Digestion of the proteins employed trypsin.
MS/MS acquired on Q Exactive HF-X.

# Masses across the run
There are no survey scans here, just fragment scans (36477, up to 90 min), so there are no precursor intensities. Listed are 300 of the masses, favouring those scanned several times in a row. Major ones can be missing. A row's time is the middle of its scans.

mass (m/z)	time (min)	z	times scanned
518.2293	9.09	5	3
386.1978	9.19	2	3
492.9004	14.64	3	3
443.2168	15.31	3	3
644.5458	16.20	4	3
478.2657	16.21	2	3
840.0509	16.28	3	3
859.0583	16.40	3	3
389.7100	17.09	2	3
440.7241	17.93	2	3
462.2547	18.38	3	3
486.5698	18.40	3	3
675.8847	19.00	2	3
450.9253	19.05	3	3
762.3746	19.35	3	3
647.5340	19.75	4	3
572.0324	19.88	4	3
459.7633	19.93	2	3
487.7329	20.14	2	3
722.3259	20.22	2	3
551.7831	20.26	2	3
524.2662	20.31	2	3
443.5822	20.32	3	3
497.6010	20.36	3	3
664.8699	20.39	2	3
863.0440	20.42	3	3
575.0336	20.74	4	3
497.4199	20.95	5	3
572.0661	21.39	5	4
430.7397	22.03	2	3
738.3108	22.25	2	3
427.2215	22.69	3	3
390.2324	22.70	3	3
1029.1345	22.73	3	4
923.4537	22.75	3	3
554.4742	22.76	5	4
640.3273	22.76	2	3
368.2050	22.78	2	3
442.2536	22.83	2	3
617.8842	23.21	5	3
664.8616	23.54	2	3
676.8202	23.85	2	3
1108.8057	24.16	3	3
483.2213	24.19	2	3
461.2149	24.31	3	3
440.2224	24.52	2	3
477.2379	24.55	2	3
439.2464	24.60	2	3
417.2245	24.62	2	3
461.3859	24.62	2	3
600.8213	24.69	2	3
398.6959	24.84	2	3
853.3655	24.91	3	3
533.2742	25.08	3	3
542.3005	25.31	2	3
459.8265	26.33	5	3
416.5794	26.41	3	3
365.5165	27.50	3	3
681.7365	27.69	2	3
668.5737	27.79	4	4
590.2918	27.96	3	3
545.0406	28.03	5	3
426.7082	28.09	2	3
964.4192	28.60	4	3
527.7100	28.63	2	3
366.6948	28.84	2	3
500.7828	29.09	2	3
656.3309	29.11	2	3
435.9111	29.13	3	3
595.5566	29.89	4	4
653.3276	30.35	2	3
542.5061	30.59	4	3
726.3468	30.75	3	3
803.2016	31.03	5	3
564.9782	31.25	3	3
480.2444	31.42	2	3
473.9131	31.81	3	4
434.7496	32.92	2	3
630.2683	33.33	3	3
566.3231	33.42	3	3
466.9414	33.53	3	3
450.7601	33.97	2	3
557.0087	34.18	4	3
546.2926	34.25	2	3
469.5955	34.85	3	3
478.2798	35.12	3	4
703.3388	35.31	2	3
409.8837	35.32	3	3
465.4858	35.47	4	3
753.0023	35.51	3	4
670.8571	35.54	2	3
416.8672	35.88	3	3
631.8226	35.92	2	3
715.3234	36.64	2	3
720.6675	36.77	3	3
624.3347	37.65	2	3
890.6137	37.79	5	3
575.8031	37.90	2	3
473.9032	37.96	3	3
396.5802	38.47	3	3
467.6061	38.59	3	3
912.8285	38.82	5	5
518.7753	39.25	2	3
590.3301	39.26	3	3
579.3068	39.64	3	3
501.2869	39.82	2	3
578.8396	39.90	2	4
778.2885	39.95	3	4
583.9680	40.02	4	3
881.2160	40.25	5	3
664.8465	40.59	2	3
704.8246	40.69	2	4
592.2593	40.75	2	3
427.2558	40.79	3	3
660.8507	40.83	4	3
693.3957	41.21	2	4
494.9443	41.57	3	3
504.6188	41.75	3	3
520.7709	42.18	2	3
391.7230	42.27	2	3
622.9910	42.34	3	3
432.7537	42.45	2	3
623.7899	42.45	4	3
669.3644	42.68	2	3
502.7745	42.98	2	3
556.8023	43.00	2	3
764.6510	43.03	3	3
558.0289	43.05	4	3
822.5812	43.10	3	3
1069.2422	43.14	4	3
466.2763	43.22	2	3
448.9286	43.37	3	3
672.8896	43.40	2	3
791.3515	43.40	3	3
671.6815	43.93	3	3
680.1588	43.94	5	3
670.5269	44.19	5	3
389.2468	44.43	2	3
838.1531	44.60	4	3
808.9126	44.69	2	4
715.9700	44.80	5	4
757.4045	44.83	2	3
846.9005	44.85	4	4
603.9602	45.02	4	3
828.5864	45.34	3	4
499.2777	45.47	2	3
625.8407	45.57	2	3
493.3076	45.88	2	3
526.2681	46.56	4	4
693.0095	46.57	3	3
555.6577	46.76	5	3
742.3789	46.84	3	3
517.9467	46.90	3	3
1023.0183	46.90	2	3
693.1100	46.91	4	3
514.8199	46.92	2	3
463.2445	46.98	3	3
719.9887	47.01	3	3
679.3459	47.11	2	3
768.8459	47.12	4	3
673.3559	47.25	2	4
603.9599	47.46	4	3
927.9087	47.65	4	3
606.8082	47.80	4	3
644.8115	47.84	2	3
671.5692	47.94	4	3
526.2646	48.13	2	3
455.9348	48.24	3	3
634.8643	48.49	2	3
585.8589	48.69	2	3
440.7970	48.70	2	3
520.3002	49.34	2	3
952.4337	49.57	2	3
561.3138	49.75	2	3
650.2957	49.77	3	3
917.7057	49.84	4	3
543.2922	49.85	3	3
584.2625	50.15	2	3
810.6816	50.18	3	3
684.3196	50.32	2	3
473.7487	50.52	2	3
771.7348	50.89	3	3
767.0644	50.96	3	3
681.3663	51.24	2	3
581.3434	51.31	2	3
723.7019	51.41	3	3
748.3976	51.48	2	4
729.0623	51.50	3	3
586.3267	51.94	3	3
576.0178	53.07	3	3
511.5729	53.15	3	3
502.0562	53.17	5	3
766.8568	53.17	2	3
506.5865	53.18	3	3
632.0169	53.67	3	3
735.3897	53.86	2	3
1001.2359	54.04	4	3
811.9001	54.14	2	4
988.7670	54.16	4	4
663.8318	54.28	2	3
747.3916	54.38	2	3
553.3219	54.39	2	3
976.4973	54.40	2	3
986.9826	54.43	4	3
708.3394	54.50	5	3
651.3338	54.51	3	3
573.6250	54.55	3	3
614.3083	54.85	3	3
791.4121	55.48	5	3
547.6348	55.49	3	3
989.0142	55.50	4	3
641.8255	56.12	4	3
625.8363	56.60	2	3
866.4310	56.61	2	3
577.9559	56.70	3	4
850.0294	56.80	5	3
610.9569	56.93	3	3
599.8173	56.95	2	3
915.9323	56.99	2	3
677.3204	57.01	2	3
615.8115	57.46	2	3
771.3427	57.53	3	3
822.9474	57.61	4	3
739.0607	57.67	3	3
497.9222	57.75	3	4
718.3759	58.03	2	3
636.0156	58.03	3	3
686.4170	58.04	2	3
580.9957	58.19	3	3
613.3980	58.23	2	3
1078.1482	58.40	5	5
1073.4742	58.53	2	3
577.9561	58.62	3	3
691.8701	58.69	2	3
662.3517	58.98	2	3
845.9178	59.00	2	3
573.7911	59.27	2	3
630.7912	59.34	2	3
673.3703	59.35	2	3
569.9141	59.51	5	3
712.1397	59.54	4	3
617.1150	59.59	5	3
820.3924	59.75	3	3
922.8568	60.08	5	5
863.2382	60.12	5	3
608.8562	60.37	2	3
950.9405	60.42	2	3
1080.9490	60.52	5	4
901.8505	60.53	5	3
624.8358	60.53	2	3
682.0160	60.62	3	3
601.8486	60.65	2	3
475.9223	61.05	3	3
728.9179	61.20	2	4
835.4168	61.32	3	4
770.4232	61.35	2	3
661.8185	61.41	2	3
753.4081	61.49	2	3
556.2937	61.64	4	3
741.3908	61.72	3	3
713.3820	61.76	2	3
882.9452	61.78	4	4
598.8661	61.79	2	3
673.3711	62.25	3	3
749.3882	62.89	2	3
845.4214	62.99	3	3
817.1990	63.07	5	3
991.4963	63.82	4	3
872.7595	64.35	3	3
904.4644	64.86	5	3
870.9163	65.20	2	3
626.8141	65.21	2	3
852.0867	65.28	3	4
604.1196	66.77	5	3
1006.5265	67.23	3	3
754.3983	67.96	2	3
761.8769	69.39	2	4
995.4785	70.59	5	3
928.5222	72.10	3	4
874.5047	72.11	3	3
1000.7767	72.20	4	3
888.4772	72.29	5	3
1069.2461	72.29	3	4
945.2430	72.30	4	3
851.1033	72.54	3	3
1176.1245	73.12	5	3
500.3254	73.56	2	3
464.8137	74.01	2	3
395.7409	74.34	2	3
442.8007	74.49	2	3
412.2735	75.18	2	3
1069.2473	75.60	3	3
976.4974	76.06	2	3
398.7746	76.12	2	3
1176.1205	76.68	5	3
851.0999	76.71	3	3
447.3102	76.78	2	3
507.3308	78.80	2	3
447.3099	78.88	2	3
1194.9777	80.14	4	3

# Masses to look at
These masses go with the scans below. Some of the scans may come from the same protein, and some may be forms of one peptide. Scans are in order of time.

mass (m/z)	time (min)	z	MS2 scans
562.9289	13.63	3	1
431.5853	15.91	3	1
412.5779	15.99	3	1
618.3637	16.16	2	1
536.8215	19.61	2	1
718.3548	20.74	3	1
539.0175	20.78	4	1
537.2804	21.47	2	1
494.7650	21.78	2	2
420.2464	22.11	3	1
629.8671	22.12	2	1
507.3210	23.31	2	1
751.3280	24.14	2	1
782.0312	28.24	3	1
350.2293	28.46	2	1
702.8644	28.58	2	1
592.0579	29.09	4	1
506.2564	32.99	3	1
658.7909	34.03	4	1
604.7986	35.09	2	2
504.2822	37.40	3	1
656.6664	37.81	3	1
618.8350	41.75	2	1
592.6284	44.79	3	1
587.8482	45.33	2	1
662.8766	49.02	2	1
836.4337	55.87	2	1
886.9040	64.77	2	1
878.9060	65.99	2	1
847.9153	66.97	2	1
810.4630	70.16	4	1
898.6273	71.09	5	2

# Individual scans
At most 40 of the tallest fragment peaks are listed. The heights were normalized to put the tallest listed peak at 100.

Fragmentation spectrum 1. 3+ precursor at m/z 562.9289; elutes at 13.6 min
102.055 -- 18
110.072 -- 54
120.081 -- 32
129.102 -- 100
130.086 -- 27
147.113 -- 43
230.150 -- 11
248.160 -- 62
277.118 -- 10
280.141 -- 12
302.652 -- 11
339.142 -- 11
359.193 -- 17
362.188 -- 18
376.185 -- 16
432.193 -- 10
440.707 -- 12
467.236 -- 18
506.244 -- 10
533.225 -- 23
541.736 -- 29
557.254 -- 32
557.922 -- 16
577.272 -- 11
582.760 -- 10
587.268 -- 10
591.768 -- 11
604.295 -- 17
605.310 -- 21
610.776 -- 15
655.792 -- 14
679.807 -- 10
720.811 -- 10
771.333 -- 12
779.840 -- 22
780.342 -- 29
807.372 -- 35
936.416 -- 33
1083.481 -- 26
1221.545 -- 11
Sequences that fit:
#1 KSNHHFESDVEETK (99%)
Marked peaks: 102.055 immonium E; 110.072 immonium H; 120.081 immonium F; 129.102 y1-18; 130.086 y1-17; 147.113 y1; 230.150 y2-18; 248.160 y2; 277.118 internal-FE; 302.652 b5^2; 339.142 internal-SNH; 359.193 y3-18; 376.185 b6^2; 432.193 b7-17^2; 440.707 b7^2; 467.236 b4; 506.244 y4; 533.225 b9-17^2; 541.736 b9^2; 557.254 parent-17^3; 582.760 b10-17^2; 587.268 b5-17; 604.295 b5; 605.310 y5; 610.776 y10^2; 655.792 b11^2; 771.333 y13-17^2; 779.840 y13^2; 780.342 y13^2 13C; 807.372 y7; 936.416 y8; 1083.481 y9

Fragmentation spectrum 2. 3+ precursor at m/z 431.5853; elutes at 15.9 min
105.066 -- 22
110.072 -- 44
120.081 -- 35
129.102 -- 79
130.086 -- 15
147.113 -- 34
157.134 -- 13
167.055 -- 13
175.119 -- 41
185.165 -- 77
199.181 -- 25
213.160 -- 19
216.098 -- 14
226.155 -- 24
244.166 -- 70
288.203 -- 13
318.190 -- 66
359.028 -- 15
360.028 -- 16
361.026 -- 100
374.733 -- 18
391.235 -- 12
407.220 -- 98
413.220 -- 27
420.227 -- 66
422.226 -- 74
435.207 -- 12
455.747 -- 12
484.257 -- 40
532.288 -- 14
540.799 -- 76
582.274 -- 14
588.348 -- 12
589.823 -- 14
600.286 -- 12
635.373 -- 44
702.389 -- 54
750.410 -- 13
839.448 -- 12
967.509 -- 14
Sequences that fit:
#1 VILGAHNEK[+57.0215]VR (60%)
#2 VILGAHNE[+57.0215]KVR (15%)
Marked peaks (best match): 110.072 immonium H; 175.119 y1; 185.165 a2; 213.160 b2; 420.227 y6^2; 455.747 y7^2; 484.257 y8^2; 532.288 y9-17^2; 540.799 y9^2; 588.348 y4; 702.389 y5; 839.448 y6; 967.509 y8

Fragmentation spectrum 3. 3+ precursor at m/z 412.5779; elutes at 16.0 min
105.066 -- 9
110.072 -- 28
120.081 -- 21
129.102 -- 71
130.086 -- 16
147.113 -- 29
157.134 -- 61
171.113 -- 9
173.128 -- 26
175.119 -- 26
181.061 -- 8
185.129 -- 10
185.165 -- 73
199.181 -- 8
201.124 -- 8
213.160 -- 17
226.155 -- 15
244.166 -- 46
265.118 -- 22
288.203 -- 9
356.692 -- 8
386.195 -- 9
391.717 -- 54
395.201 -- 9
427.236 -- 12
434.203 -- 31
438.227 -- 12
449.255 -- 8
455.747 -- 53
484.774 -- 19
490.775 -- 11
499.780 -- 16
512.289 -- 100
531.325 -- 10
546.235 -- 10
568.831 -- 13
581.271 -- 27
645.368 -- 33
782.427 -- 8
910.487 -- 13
Sequences that fit:
#1 VILGAHNEKVR (99%)
Marked peaks: 110.072 immonium H; 171.113 internal-LG; 175.119 y1; 185.165 a2; 213.160 b2; 391.717 y6^2; 427.236 y7^2; 455.747 y8^2; 512.289 y9^2; 531.325 y4; 568.831 y10^2; 645.368 y5; 782.427 y6; 910.487 y8

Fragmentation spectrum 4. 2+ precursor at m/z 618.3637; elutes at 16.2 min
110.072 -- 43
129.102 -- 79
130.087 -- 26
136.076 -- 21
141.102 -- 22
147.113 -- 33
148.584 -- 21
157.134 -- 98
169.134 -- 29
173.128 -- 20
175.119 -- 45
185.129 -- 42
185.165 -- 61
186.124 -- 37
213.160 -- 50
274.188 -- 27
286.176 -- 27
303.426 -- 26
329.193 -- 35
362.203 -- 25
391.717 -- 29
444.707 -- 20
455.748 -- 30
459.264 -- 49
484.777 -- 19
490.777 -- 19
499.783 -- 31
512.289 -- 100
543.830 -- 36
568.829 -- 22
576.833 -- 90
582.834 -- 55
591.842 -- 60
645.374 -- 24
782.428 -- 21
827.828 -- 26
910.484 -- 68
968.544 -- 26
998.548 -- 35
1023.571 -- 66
The same neutral mass as scan 3, at another charge and at about the same time. Shared peaks include that scan's y1, y5, y6, y6^2, y8, y8^2, y9^2 and y10^2.
Sequences that fit:
#1 VILGAHNEKVR (99%)
Marked peaks: 110.072 immonium H; 175.119 y1; 185.165 a2; 213.160 b2; 274.188 y2; 391.717 y6^2; 455.748 y8^2; 512.289 y9^2; 568.829 y10^2; 645.374 y5; 782.428 y6; 910.484 y8; 1023.571 y9

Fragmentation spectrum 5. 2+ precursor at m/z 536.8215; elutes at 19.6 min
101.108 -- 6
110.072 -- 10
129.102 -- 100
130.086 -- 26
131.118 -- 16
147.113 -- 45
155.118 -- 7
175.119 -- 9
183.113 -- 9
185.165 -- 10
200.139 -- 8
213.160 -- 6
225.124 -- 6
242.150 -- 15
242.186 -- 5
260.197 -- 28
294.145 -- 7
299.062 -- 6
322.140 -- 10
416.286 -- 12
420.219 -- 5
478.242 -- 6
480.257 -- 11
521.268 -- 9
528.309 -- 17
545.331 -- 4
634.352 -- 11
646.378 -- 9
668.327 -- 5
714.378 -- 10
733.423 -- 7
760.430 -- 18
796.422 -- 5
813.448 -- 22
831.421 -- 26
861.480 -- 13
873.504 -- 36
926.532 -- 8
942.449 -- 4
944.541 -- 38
Sequences that fit:
#1 KALNTEGVLK (99%)
Marked peaks: 101.108 a1; 129.102 y1-18; 130.086 y1-17; 147.113 y1; 183.113 b2-17; 185.165 internal-VL-28; 200.139 b2; 213.160 internal-VL; 242.186 y2-18; 260.197 y2; 416.286 y4; 528.309 b5; 545.331 y5; 646.378 y6; 714.378 b7; 796.422 b8-17; 813.448 b8; 873.504 y8; 926.532 b9; 944.541 y9

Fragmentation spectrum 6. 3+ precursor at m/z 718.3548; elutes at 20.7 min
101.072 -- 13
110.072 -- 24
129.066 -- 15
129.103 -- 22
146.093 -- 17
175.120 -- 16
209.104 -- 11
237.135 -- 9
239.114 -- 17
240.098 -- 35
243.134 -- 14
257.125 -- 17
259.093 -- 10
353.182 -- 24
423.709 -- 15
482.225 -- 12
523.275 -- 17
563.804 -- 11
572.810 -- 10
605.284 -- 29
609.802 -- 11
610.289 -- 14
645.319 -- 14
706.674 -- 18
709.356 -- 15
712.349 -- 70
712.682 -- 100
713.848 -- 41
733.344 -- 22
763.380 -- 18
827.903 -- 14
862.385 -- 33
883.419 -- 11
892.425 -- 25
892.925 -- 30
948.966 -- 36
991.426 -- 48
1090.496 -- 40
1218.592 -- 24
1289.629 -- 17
Sequences that fit:
#1 QQLEEVHAKVEEQGNQMR (99%)
Marked peaks: 101.072 a1; 110.072 immonium H; 175.120 y1; 209.104 internal-HA; 237.135 internal-VH; 239.114 b2-18; 240.098 b2-17; 243.134 internal-LE; 257.125 b2; 259.093 internal-EE; 353.182 b3-17; 423.709 b7-18^2; 482.225 b4-17; 523.275 b9-18^2; 572.810 b10-18^2; 605.284 y5; 609.802 y10^2; 610.289 b5-18; 645.319 y11^2; 709.356 b6-18; 712.349 parent-18^3; 712.682 parent-17^3; 713.848 y12^2; 733.344 y6; 763.380 y13^2; 827.903 y14^2; 862.385 y7; 883.419 y15-18^2; 892.425 y15^2; 892.925 y15^2 13C; 948.966 y16^2; 991.426 y8; 1090.496 y9; 1218.592 y10; 1289.629 y11

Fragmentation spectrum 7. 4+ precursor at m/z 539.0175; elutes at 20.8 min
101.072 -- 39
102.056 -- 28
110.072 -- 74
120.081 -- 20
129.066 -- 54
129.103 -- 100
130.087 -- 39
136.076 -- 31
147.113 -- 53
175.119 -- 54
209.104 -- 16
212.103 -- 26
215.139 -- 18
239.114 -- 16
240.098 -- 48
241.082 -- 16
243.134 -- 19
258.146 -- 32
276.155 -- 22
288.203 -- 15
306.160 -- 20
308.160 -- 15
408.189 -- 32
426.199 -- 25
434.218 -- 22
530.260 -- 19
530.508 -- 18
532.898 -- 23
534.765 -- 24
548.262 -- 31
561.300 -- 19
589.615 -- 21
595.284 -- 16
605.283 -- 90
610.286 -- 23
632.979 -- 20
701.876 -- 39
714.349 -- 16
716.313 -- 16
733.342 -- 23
The same neutral mass as scan 6, at another charge and at about the same time. Shared peaks include scan 6's y1, y5 and y6.
Sequences that fit:
#1 QQLEEVHAKVEEQGNQMR (90%)
Marked peaks: 101.072 a1; 102.056 immonium E; 110.072 immonium H; 175.119 y1; 209.104 internal-HA; 215.139 internal-LE-28; 239.114 b2-18; 240.098 b2-17; 243.134 internal-LE; 306.160 y2; 434.218 y3; 534.765 parent-17^4; 548.262 y4; 595.284 y15^3; 605.283 y5; 610.286 b5-18; 632.979 y16^3; 716.313 y6-17; 733.342 y6

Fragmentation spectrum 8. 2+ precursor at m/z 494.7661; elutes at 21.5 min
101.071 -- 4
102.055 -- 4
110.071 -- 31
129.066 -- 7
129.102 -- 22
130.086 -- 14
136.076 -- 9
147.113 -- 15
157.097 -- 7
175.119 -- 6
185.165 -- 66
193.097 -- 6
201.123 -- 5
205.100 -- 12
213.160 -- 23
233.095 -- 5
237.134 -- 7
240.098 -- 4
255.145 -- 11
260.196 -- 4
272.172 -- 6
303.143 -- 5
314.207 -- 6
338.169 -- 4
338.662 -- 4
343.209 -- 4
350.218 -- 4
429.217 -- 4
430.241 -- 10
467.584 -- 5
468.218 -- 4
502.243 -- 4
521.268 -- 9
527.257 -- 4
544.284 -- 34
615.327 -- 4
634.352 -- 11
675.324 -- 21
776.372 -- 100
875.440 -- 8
Sequences that fit:
#1 LVTMNSAPR (99%)
Marked peaks: 175.119 y1; 185.165 a2; 201.123 internal-VT; 205.100 internal-TM-28; 213.160 b2; 233.095 internal-TM; 255.145 y2-17; 272.172 y2; 314.207 b3; 338.169 y6^2; 343.209 y3; 429.217 y8-18^2; 430.241 y4; 527.257 y5-17; 544.284 y5; 675.324 y6; 776.372 y7; 875.440 y8

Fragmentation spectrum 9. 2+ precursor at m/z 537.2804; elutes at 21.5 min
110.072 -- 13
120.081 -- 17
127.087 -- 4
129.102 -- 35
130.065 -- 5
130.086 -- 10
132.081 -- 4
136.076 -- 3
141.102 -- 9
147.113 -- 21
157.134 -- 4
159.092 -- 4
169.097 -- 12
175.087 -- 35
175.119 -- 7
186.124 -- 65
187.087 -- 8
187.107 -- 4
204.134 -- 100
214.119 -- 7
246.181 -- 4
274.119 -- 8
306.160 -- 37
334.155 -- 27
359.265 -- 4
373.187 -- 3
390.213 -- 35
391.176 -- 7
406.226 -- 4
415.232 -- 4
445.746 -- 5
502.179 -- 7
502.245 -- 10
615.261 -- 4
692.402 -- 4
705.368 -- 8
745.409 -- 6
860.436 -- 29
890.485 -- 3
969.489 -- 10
Sequences that fit:
#1 NVDQEELVK (99%)
Marked peaks: 129.102 y1-18; 130.086 y1-17; 147.113 y1; 186.124 a2; 214.119 b2; 246.181 y2; 359.265 y3; 502.179 internal-DQEE; 745.409 y6; 860.436 y7

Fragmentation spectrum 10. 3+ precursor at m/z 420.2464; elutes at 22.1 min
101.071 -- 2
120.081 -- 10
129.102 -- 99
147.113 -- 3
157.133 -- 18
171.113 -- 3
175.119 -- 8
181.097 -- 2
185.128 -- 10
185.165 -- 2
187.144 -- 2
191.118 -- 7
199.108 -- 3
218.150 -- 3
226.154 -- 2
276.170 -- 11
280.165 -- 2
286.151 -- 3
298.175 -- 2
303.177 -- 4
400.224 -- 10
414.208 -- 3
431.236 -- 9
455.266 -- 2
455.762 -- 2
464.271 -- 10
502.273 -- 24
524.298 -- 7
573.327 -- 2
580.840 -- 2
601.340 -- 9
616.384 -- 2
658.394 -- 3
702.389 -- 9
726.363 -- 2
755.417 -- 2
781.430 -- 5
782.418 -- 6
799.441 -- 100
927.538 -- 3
Sequences that fit:
#1 IAFKPTVAQQR (99%)
Marked peaks: 101.071 immonium Q; 120.081 immonium F; 157.133 a2; 171.113 internal-VA; 175.119 y1; 181.097 internal-PT-18; 185.128 b2; 199.108 internal-PT; 226.154 internal-KP; 276.170 internal-FK; 280.165 internal-PTV-18; 286.151 y2-17; 298.175 internal-PTV; 303.177 y2; 400.224 y7^2; 414.208 y3-17; 431.236 y3; 455.266 y8-18^2; 455.762 y8-17^2; 464.271 y8^2; 502.273 y4; 573.327 y10^2; 601.340 y5; 658.394 b6; 702.389 y6; 781.430 y7-18; 782.418 y7-17; 799.441 y7; 927.538 y8

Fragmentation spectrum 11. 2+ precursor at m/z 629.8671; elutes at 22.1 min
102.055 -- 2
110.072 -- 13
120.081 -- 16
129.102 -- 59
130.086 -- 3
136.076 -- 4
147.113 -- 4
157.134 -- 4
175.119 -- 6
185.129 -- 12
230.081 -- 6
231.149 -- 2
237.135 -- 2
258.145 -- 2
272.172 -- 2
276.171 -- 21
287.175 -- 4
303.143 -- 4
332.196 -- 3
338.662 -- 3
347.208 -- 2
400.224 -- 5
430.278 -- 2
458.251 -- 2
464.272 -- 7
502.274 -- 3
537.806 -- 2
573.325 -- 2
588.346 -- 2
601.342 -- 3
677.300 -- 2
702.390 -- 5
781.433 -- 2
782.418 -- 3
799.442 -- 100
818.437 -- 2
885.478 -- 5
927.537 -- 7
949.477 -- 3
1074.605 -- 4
Same neutral mass as scan 10, at another charge and at about the same time. Shared peaks include scan 10's y4, y5, y6, y7, y7^2, y8, y8^2 and y10^2.
Sequences that fit:
#1 IAFKPTVAQQR (99%)
Marked peaks: 120.081 immonium F; 157.134 a2; 175.119 y1; 185.129 b2; 276.171 internal-FK; 332.196 b3; 347.208 internal-AFK; 400.224 y7^2; 464.272 y8^2; 502.274 y4; 537.806 y9^2; 573.325 y10^2; 601.342 y5; 702.390 y6; 781.433 y7-18; 782.418 y7-17; 799.442 y7; 927.537 y8; 1074.605 y9

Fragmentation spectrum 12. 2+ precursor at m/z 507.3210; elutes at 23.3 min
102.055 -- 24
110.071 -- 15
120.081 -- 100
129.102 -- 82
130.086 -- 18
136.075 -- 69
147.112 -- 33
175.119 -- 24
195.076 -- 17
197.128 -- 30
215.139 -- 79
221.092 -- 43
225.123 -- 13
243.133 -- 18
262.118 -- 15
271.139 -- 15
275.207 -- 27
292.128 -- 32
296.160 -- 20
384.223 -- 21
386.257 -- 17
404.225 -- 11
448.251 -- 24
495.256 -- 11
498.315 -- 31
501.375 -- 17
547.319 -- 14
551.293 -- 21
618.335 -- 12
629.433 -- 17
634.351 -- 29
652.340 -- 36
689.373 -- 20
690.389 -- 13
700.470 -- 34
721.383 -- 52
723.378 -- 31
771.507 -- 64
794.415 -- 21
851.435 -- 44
Sequences that fit:
#1 ELAAQLIKK (99%)
Marked peaks: 102.055 a1; 129.102 y1-18; 130.086 y1-17; 147.112 y1; 215.139 a2; 225.123 b2-18; 243.133 b2; 271.139 internal-AAQ; 275.207 y2; 296.160 b3-18; 384.223 internal-LAAQ; 386.257 y7^2; 495.256 b5-18; 498.315 parent-18^2; 501.375 y4; 629.433 y5; 700.470 y6; 771.507 y7

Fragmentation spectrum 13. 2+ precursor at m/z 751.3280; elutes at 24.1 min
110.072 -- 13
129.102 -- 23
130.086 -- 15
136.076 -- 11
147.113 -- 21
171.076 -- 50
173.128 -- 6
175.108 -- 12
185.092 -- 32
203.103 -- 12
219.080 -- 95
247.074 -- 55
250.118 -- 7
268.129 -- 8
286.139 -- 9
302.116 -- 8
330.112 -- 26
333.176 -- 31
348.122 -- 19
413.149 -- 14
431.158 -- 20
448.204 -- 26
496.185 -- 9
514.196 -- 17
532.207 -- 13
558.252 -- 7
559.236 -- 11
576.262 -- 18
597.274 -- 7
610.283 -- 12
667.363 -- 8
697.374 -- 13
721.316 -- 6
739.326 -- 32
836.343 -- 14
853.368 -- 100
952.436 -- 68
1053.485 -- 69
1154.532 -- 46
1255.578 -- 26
Sequences that fit:
#1 DMTTTVNYQDGEK (99%)
Marked peaks: 129.102 y1-18; 130.086 y1-17; 136.076 immonium Y; 147.113 y1; 175.108 internal-TT-28; 185.092 internal-TT-18; 203.103 internal-TT; 219.080 a2; 247.074 b2; 330.112 b3-18; 333.176 y3; 348.122 b3; 431.158 b4-18; 448.204 y4; 532.207 b5-18; 558.252 y5-18; 559.236 y5-17; 576.262 y5; 721.316 y6-18; 739.326 y6; 836.343 y7-17; 853.368 y7; 952.436 y8; 1053.485 y9; 1154.532 y10; 1255.578 y11

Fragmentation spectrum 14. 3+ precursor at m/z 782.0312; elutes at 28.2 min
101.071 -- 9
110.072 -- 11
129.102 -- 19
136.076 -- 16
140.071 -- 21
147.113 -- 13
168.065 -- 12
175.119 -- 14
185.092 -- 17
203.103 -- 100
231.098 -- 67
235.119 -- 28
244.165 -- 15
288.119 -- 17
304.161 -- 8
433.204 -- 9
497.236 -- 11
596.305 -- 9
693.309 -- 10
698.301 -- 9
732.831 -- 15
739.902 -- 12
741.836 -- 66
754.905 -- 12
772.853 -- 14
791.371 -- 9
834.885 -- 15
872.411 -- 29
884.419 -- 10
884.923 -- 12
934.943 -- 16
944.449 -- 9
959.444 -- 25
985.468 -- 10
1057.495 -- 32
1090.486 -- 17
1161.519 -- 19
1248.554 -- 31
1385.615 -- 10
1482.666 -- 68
Sequences that fit:
#1 TEGSTTVSVPHSAMSPVQDEER (99%)
Marked peaks: 101.071 immonium Q; 110.072 immonium H; 175.119 y1; 185.092 internal-SP; 203.103 a2; 231.098 b2; 235.119 internal-PH; 288.119 b3; 304.161 y2; 433.204 y3; 698.301 internal-PVQDEE; 732.831 y13-18^2; 741.836 y13^2; 791.371 y14^2; 872.411 y7; 884.419 y16^2; 884.923 y16^2 13C; 934.943 y17^2; 959.444 y8; 985.468 y18^2; 1057.495 y20^2; 1090.486 y9; 1161.519 y10; 1248.554 y11; 1482.666 y13

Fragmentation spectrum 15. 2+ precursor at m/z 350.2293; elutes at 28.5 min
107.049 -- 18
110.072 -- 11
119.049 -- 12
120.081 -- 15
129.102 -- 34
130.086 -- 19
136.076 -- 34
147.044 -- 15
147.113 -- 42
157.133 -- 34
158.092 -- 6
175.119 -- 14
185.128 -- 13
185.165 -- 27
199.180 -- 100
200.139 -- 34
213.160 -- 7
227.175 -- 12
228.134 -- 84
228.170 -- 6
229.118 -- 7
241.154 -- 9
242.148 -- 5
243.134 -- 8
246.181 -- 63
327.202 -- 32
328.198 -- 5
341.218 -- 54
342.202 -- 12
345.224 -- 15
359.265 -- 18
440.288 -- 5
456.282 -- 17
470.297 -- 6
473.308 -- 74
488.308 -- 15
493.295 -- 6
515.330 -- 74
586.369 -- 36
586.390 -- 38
Sequences that fit:
#1 LAGLIGR (60%)
#2 LAGLGLR (5%)
Marked peaks (best match): 157.133 a2; 158.092 y1-17; 175.119 y1; 185.128 b2; 242.148 b3; 328.198 y3-17; 341.218 internal-GLIG; 345.224 y3; 515.330 y5; 586.369 y6

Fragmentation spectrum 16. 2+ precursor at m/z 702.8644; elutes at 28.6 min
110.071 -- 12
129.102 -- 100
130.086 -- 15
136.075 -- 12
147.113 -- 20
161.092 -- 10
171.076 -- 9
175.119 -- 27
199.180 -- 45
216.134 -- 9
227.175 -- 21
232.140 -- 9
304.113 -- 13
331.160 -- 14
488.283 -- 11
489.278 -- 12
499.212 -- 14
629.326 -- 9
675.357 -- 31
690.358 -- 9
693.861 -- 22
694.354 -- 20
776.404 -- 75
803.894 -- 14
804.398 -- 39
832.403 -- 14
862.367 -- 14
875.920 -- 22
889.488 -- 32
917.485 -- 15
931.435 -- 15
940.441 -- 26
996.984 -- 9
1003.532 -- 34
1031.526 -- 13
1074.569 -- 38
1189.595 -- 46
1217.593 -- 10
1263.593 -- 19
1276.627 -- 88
Sequences that fit:
#1 KSDANLTWNSLR (99%)
Marked peaks: 175.119 y1; 216.134 b2; 331.160 b3; 489.278 y4; 499.212 b5-17; 629.326 b6; 675.357 y5; 693.861 parent-18^2; 694.354 parent-17^2; 776.404 y6; 889.488 y7; 1003.532 y8; 1074.569 y9; 1189.595 y10; 1276.627 y11

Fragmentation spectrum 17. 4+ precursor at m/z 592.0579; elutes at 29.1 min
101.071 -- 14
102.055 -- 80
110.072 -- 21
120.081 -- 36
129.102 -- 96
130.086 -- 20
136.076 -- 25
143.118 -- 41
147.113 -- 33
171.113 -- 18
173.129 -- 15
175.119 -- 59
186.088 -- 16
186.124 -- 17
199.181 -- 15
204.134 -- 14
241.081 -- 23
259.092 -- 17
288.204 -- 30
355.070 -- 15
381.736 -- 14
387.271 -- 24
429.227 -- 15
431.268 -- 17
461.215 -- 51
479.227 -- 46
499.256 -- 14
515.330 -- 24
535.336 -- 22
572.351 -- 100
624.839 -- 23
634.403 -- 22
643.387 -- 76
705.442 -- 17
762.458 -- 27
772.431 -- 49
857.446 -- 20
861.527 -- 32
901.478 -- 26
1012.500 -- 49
Sequences that fit:
#1 KGHLVVAGVSDQGSEEEAGQVLR (99%)
Marked peaks: 101.071 immonium Q; 102.055 immonium E; 110.072 immonium H; 143.118 internal-VA-28; 171.113 internal-VA; 175.119 y1; 186.088 internal-QG; 186.124 b2; 241.081 internal-EE-18; 259.092 internal-EE; 288.204 y2; 381.736 b8^2; 387.271 y3; 431.268 b9^2; 515.330 y4; 535.336 b5; 572.351 y5; 624.839 b13^2; 634.403 b6; 643.387 y6; 705.442 b7; 762.458 b8; 772.431 y7; 861.527 b9; 901.478 y8; 1012.500 y9-18

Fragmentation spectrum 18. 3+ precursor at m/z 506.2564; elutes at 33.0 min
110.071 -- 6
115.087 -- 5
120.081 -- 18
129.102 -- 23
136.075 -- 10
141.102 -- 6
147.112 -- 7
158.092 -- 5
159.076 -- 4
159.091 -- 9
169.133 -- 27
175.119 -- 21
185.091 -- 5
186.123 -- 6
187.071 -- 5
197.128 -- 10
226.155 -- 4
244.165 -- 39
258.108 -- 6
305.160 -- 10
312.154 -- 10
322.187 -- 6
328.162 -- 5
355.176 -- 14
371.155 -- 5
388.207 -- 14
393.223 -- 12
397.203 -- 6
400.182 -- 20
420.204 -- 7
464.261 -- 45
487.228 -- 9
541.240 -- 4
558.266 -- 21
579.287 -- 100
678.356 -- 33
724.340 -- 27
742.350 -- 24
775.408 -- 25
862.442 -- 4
Sequences that fit:
#1 WK[+57.0215]DAPSPVDAAFR (45%)
#2 [+57.0215]-WKDAPSPVDAAFR (30%)
Marked peaks (best match): 120.081 immonium F; 158.092 y1-17; 159.076 internal-DA-28; 159.091 immonium W; 169.133 internal-PV-28; 175.119 y1; 185.091 internal-PS; 187.071 internal-DA; 197.128 internal-PV; 258.108 internal-DAA; 305.160 y2-17; 312.154 internal-PVD; 322.187 y2; 328.162 b5^2; 355.176 b2-17; 371.155 internal-DAPS; 388.207 y7^2; 393.223 y3; 420.204 b7^2; 464.261 y4; 487.228 b3; 541.240 b4-17; 558.266 b4; 579.287 y5; 678.356 y6; 724.340 b6-18; 742.350 b6; 775.408 y7; 862.442 y8

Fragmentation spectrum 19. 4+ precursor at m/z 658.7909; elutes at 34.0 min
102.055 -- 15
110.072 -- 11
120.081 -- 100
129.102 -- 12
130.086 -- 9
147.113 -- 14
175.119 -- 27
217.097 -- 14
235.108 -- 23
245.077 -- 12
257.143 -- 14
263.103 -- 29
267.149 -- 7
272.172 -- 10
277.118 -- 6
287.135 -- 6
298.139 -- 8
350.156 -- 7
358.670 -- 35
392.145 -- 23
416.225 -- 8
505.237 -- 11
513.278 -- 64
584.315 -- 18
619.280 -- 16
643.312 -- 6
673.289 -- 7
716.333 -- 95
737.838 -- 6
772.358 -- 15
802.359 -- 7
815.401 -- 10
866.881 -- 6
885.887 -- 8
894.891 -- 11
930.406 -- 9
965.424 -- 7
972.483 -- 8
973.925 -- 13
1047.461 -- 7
Sequences that fit:
#1 VGDRNTEQEEGNEMAHEVEMTVK (90%)
Marked peaks: 102.055 immonium E; 110.072 immonium H; 129.102 a2; 130.086 y1-17; 147.113 y1; 643.312 b6; 737.838 y13^2; 772.358 b7; 802.359 y14^2; 866.881 y15^2; 972.483 y8

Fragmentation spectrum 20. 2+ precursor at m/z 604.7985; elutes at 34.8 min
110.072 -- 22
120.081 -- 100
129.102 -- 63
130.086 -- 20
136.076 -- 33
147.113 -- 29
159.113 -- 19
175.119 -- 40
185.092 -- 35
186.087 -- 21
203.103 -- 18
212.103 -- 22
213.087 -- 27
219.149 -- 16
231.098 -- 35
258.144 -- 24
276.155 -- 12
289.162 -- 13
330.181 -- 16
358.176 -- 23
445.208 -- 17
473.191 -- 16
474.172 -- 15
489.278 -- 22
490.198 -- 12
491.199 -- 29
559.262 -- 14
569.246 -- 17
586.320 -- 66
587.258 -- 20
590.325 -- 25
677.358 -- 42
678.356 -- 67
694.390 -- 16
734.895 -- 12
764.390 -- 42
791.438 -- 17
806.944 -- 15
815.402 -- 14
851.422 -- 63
Sequences that fit:
#1 [-17.0265]-QFVSSSTTVNR (99%)
Marked peaks: 120.081 immonium F; 175.119 y1; 289.162 y2; 330.181 a3; 358.176 b3; 445.208 b4; 489.278 y4; 590.325 y5; 677.358 y6; 764.390 y7; 851.422 y8

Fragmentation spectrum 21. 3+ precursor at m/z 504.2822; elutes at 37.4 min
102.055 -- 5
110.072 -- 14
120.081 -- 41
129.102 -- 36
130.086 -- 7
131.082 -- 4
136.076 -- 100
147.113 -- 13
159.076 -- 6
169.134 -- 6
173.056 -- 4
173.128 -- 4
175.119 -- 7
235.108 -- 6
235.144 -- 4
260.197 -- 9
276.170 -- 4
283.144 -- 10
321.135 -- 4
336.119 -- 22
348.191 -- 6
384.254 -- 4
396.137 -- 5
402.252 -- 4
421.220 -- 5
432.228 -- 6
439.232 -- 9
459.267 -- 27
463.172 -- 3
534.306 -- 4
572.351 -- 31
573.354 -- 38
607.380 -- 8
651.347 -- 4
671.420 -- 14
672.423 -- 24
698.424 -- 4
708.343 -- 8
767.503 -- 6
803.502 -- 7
Sequences that fit:
#1 TGNLHGQPVSFLLK (90%)
Marked peaks: 110.072 immonium H; 120.081 immonium F; 129.102 y1-18; 130.086 y1-17; 131.082 a2; 147.113 y1; 159.076 b2; 260.197 y2; 348.191 internal-SFL; 402.252 y7^2; 607.380 y5; 708.343 b7; 803.502 y7

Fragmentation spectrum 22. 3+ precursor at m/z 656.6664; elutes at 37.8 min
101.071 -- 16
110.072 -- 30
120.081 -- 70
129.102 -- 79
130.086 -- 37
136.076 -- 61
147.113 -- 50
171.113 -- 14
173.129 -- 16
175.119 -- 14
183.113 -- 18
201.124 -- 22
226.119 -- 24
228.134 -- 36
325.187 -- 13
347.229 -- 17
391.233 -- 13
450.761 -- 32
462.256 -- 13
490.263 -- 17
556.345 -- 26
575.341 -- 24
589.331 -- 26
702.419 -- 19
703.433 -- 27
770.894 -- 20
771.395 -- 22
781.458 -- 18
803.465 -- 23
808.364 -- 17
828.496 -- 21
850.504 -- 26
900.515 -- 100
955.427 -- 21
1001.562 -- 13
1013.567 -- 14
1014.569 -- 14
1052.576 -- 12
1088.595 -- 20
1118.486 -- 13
Sequences that fit:
#1 LNAEHDGAFYFKIDTVK (99%)
Marked peaks: 110.072 immonium H; 120.081 immonium F; 129.102 y1-18; 130.086 y1-17; 136.076 immonium Y; 147.113 y1; 173.129 internal-TV-28; 183.113 internal-TV-18; 201.124 internal-TV; 228.134 b2; 347.229 y3; 462.256 y4; 575.341 y5; 703.433 y6; 770.894 y13^2; 771.395 y13^2 13C; 808.364 b8; 850.504 y7; 955.427 b9; 1013.567 y8; 1014.569 y8 13C; 1118.486 b10

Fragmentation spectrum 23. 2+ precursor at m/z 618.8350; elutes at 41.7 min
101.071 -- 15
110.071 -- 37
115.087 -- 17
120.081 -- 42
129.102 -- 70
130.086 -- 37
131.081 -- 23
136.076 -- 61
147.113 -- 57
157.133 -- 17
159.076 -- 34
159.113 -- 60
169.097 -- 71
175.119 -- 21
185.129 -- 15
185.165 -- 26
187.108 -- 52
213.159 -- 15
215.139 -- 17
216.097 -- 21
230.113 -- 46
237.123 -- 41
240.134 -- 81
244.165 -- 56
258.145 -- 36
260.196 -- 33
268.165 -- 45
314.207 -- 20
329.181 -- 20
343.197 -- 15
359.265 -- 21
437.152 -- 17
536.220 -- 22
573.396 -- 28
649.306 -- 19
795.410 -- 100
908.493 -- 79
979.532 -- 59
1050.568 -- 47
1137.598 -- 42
Sequences that fit:
#1 VSAALC[+119.0041]TLVLK (90%)
Marked peaks: 129.102 y1-18; 130.086 y1-17; 131.081 internal-SA-28; 147.113 y1; 157.133 internal-AL-28; 159.076 internal-SA; 159.113 a2; 169.097 b2-18; 185.129 internal-AL; 185.165 internal-LV-28; 187.108 b2; 213.159 internal-LV; 215.139 internal-TL; 230.113 internal-SAA; 240.134 b3-18; 258.145 b3; 260.196 y2; 314.207 internal-TLV; 329.181 b4; 343.197 internal-SAAL; 359.265 y3; 437.152 internal-LC[+119.0041]T; 536.220 internal-C[+119.0041]TLV; 573.396 y5; 795.410 y6; 908.493 y7; 979.532 y8; 1050.568 y9; 1137.598 y10

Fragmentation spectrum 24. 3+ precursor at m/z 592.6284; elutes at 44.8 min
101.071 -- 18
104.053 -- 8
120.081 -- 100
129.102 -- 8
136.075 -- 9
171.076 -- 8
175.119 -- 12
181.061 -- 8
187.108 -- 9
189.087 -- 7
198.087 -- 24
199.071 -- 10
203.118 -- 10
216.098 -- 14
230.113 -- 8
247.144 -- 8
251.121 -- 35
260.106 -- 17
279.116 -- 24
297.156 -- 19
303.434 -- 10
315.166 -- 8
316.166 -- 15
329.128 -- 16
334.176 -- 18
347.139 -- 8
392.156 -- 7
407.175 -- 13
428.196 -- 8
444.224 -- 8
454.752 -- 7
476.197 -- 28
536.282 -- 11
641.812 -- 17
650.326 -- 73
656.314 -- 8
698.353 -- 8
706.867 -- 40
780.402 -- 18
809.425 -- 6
Sequences that fit:
#1 ESFLNNYVYEVSRR (99%)
Marked peaks: 120.081 immonium F; 136.075 immonium Y; 175.119 y1; 187.108 internal-VS; 189.087 a2; 199.071 b2-18; 392.156 internal-NNY; 454.752 y7^2; 536.282 y8^2; 641.812 y10-17^2; 650.326 y10^2; 698.353 y11-17^2; 706.867 y11^2; 780.402 y12^2; 809.425 y6

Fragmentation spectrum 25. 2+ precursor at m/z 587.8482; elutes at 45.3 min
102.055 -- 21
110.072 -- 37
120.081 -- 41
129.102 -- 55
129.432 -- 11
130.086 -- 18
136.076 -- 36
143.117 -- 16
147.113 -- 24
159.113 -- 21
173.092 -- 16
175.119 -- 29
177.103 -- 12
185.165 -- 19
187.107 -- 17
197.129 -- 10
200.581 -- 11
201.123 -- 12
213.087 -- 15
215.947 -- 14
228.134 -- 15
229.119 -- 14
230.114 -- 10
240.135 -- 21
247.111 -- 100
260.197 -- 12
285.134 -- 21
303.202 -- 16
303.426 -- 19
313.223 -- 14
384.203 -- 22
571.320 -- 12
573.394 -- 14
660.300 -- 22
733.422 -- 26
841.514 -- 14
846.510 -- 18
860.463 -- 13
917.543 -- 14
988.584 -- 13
Against scan 23, the neutral mass is about 61.97 Da lighter. Shared peaks include scan 23's b2, y1, y2 and y5. Moved by the same mass: scan 23's y6 to 733.422, y7 to 846.510, y8 to 917.543, y9 to 988.584.
Sequences that fit:
#1 VSAALC[+57.0215]TLVLK (99%)
Marked peaks: 129.102 y1-18; 130.086 y1-17; 147.113 y1; 159.113 a2; 187.107 b2; 230.114 internal-SAA; 240.135 b3-18; 260.197 y2; 573.394 y5; 733.422 y6; 846.510 y7; 917.543 y8; 988.584 y9

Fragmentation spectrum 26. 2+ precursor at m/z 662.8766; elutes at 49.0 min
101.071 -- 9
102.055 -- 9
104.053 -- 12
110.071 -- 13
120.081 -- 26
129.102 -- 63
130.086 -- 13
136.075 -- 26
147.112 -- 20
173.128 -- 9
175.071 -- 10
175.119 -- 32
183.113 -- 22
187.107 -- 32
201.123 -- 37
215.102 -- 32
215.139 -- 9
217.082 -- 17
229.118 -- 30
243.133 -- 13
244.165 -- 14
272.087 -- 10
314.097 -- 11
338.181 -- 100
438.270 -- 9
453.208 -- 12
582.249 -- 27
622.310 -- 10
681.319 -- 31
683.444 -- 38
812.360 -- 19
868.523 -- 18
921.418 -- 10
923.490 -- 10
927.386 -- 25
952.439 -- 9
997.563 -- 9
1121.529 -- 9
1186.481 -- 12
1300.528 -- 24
Sequences that fit:
#1 DVLEGQPLLNVK (90%)
Marked peaks: 101.071 immonium Q; 102.055 immonium E; 129.102 y1-18; 130.086 y1-17; 147.112 y1; 187.107 a2; 215.102 b2; 683.444 y6; 868.523 y8; 997.563 y9
Probably mixed in: LDSELKNMQDMVEDYR/3 at m/z 662.63, with 175.119 y1; 229.118 b2; 338.181 y2; 453.208 y3; 582.249 y4; 681.319 y5; 812.360 y6; 927.386 y7; 1186.481 y9; 1300.528 y10

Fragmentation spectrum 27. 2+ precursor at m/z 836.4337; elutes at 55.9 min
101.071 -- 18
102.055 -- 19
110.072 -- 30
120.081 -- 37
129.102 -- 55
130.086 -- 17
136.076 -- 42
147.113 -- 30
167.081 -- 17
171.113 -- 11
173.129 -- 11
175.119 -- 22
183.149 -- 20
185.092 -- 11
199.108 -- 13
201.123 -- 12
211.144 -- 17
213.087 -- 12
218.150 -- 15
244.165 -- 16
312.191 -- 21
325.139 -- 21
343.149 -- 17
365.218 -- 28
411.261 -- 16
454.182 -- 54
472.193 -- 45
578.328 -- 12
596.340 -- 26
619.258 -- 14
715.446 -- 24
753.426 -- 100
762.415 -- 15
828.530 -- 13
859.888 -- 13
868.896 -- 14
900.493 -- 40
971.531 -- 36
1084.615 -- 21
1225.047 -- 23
Sequences that fit:
#1 LTDEELAFPPLSPSR (90%)
Marked peaks: 102.055 immonium E; 120.081 immonium F; 175.119 y1; 753.426 y7; 900.493 y8; 971.531 y9; 1084.615 y10

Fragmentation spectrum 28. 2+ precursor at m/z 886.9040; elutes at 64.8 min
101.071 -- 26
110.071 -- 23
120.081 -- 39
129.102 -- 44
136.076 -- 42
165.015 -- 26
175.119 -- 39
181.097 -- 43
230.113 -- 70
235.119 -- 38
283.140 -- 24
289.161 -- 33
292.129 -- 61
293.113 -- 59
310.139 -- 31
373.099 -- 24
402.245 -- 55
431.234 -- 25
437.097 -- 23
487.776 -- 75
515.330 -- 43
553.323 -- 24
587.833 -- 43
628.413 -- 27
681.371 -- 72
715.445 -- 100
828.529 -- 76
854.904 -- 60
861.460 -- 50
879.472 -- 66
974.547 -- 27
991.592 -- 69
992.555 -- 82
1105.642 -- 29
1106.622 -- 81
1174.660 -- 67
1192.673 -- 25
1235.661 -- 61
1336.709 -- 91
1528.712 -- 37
Sequences that fit:
#1 M[+15.9949]PC[+119.0041]AEDYLSLILNR (80%)
#2 MP[+15.9949]C[+119.0041]AEDYLSLILNR (5%)
Marked peaks (best match): 136.076 immonium Y; 175.119 y1; 181.097 b2-64; 289.161 y2; 402.245 y3; 515.330 y4; 628.413 y5; 715.445 y6; 828.529 y7; 854.904 parent-64^2; 991.592 y8; 1106.622 y9; 1235.661 y10; 1528.712 y12

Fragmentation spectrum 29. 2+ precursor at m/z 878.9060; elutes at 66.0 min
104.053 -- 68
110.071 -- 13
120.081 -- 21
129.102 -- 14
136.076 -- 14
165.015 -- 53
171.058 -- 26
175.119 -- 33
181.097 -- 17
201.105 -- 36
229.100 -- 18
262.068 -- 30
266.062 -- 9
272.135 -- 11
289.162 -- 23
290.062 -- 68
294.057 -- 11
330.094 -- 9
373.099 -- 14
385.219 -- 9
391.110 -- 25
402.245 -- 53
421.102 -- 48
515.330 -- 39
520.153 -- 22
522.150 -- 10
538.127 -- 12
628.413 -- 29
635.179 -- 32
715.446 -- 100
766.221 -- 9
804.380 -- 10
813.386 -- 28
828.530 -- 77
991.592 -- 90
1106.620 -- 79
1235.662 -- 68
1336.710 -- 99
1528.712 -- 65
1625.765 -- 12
Sequences that fit:
#1 MPC[+119.0041]AEDYLSLILNR (90%)
Marked peaks: 104.053 immonium M; 136.076 immonium Y; 175.119 y1; 201.105 a2; 229.100 b2; 266.062 internal-C[+119.0041]A-28; 272.135 y2-17; 289.162 y2; 294.057 internal-C[+119.0041]A; 385.219 y3-17; 391.110 internal-PC[+119.0041]A; 402.245 y3; 515.330 y4; 520.153 internal-PC[+119.0041]AE; 522.150 b4; 538.127 internal-C[+119.0041]AED; 628.413 y5; 635.179 internal-PC[+119.0041]AED; 715.446 y6; 766.221 b6; 804.380 y13-18^2; 813.386 y13^2; 828.530 y7; 991.592 y8; 1106.620 y9; 1235.662 y10; 1528.712 y12; 1625.765 y13

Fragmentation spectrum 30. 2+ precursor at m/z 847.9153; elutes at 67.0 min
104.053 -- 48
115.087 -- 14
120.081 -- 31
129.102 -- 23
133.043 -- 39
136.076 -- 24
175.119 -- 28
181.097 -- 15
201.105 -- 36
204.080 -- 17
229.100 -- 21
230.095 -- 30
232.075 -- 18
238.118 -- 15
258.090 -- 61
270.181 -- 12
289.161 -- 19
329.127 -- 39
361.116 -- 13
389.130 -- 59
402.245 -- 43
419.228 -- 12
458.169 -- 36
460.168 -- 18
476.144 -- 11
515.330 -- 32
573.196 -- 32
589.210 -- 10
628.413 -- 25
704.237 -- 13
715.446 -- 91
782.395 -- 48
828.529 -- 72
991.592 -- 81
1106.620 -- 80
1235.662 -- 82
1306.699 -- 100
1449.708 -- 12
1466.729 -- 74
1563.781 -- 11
Against scan 29, the neutral mass is about 61.98 Da lighter. Recurring here: that scan's y3, y4, y5, y6, y7, y8, y9 and y10. Moved by the same mass, divided by the ion's charge: scan 29's b4 to 460.168, b6 to 704.237, y12 to 1466.729, y13 to 1563.781, y13^2 to 782.395.
Sequences that fit:
#1 MPC[+57.0215]AEDYLSLILNR (99%)
Marked peaks: 104.053 immonium M; 133.043 immonium C(cam); 136.076 immonium Y; 175.119 y1; 201.105 a2; 204.080 internal-C[+57.0215]A-28; 229.100 b2; 230.095 internal-PC[+57.0215]-28; 232.075 internal-C[+57.0215]A; 258.090 internal-PC[+57.0215]; 289.161 y2; 329.127 internal-PC[+57.0215]A; 361.116 internal-C[+57.0215]AE; 389.130 b3; 402.245 y3; 458.169 internal-PC[+57.0215]AE; 460.168 b4; 476.144 internal-C[+57.0215]AED; 515.330 y4; 573.196 internal-PC[+57.0215]AED; 589.210 b5; 628.413 y5; 704.237 b6; 715.446 y6; 782.395 y13^2; 828.529 y7; 991.592 y8; 1106.620 y9; 1235.662 y10; 1306.699 y11; 1449.708 y12-17; 1466.729 y12; 1563.781 y13

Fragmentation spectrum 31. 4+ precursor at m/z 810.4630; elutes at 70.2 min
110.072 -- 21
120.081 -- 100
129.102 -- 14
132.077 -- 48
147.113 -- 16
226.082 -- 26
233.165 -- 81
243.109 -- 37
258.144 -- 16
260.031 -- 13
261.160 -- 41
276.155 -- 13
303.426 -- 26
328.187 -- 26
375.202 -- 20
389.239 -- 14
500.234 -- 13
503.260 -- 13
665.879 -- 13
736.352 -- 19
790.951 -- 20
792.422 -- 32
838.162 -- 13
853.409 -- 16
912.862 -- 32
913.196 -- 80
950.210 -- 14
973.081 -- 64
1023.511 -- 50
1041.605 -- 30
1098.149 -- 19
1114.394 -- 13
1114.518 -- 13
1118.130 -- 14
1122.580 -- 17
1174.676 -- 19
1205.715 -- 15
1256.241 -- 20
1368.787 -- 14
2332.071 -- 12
Sequences that fit:
#1 FLNQPETTLLHPIIQFDRSFLLLILEK (90%)
Marked peaks: 110.072 immonium H; 120.081 immonium F; 129.102 y1-18; 147.113 y1; 233.165 a2; 243.109 internal-NQ; 258.144 y2-18; 261.160 b2; 276.155 y2; 375.202 b3; 389.239 y3; 503.260 b4; 912.862 y23^3; 913.196 y23^3 13C; 973.081 y16^2; 1041.605 y17^2; 1098.149 y18^2; 1368.787 y23^2

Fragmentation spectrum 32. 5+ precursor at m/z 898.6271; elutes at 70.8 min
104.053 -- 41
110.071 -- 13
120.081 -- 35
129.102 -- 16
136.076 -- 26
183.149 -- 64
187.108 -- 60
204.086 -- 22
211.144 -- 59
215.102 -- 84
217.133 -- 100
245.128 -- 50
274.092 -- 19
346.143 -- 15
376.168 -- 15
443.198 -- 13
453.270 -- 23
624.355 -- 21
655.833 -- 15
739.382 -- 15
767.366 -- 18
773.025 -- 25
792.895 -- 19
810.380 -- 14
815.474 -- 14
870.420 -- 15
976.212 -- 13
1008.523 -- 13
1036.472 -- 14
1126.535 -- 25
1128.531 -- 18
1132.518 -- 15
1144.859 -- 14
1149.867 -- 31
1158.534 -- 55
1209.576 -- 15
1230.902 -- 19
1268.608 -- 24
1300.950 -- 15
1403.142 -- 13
Sequences that fit:
#1 N[+0.9840]VMPFPLLEPFNFHDVFQPFYDM[+15.9949]IHQAQQAMDAHLQR (85%)
Marked peaks: 104.053 immonium M; 110.071 immonium H; 120.081 immonium F; 136.076 immonium Y; 183.149 internal-PL-28; 187.108 a2; 211.144 internal-PL; 215.102 b2; 217.133 internal-PF-28; 245.128 internal-PF; 346.143 b3; 376.168 internal-MPF; 443.198 b4; 453.270 internal-PLLE; 624.355 y5; 739.382 y6; 767.366 y13^2; 870.420 y7; 1036.472 y17^2; 1126.535 y19-64^2; 1149.867 y28^3; 1158.534 y19^2; 1209.576 b20^2; 1268.608 y11; 1403.142 y23^2

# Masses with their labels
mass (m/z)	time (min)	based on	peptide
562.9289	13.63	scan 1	KSNHHFESDVEETK
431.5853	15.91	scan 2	VILGAHNEK[+57.0215]VR (uncertain)
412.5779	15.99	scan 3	VILGAHNEKVR
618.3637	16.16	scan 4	VILGAHNEKVR
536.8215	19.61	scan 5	KALNTEGVLK
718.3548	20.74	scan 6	QQLEEVHAKVEEQGNQMR
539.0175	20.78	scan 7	QQLEEVHAKVEEQGNQMR
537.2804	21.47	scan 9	NVDQEELVK
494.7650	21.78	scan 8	LVTMNSAPR
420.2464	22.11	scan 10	IAFKPTVAQQR
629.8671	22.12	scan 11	IAFKPTVAQQR
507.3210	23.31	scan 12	ELAAQLIKK
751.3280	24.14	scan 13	DMTTTVNYQDGEK
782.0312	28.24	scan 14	TEGSTTVSVPHSAMSPVQDEER
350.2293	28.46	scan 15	LAGLIGR (uncertain)
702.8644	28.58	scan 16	KSDANLTWNSLR
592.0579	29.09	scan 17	KGHLVVAGVSDQGSEEEAGQVLR
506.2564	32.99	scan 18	WK[+57.0215]DAPSPVDAAFR (only a guess)
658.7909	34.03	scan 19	VGDRNTEQEEGNEMAHEVEMTVK
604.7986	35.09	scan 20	[-17.0265]-QFVSSSTTVNR
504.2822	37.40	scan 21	TGNLHGQPVSFLLK
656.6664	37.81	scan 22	LNAEHDGAFYFKIDTVK
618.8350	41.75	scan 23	VSAALC[+119.0041]TLVLK
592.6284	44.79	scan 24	ESFLNNYVYEVSRR
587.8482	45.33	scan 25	VSAALC[+57.0215]TLVLK
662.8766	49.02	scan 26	DVLEGQPLLNVK
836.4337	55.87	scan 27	LTDEELAFPPLSPSR
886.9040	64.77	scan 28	M[+15.9949]PC[+119.0041]AEDYLSLILNR (site uncertain)
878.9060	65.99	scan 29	MPC[+119.0041]AEDYLSLILNR
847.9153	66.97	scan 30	MPC[+57.0215]AEDYLSLILNR
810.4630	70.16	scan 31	FLNQPETTLLHPIIQFDRSFLLLILEK
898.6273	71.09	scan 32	N[+0.9840]VMPFPLLEPFNFHDVFQPFYDM[+15.9949]IHQAQQAMDAHLQR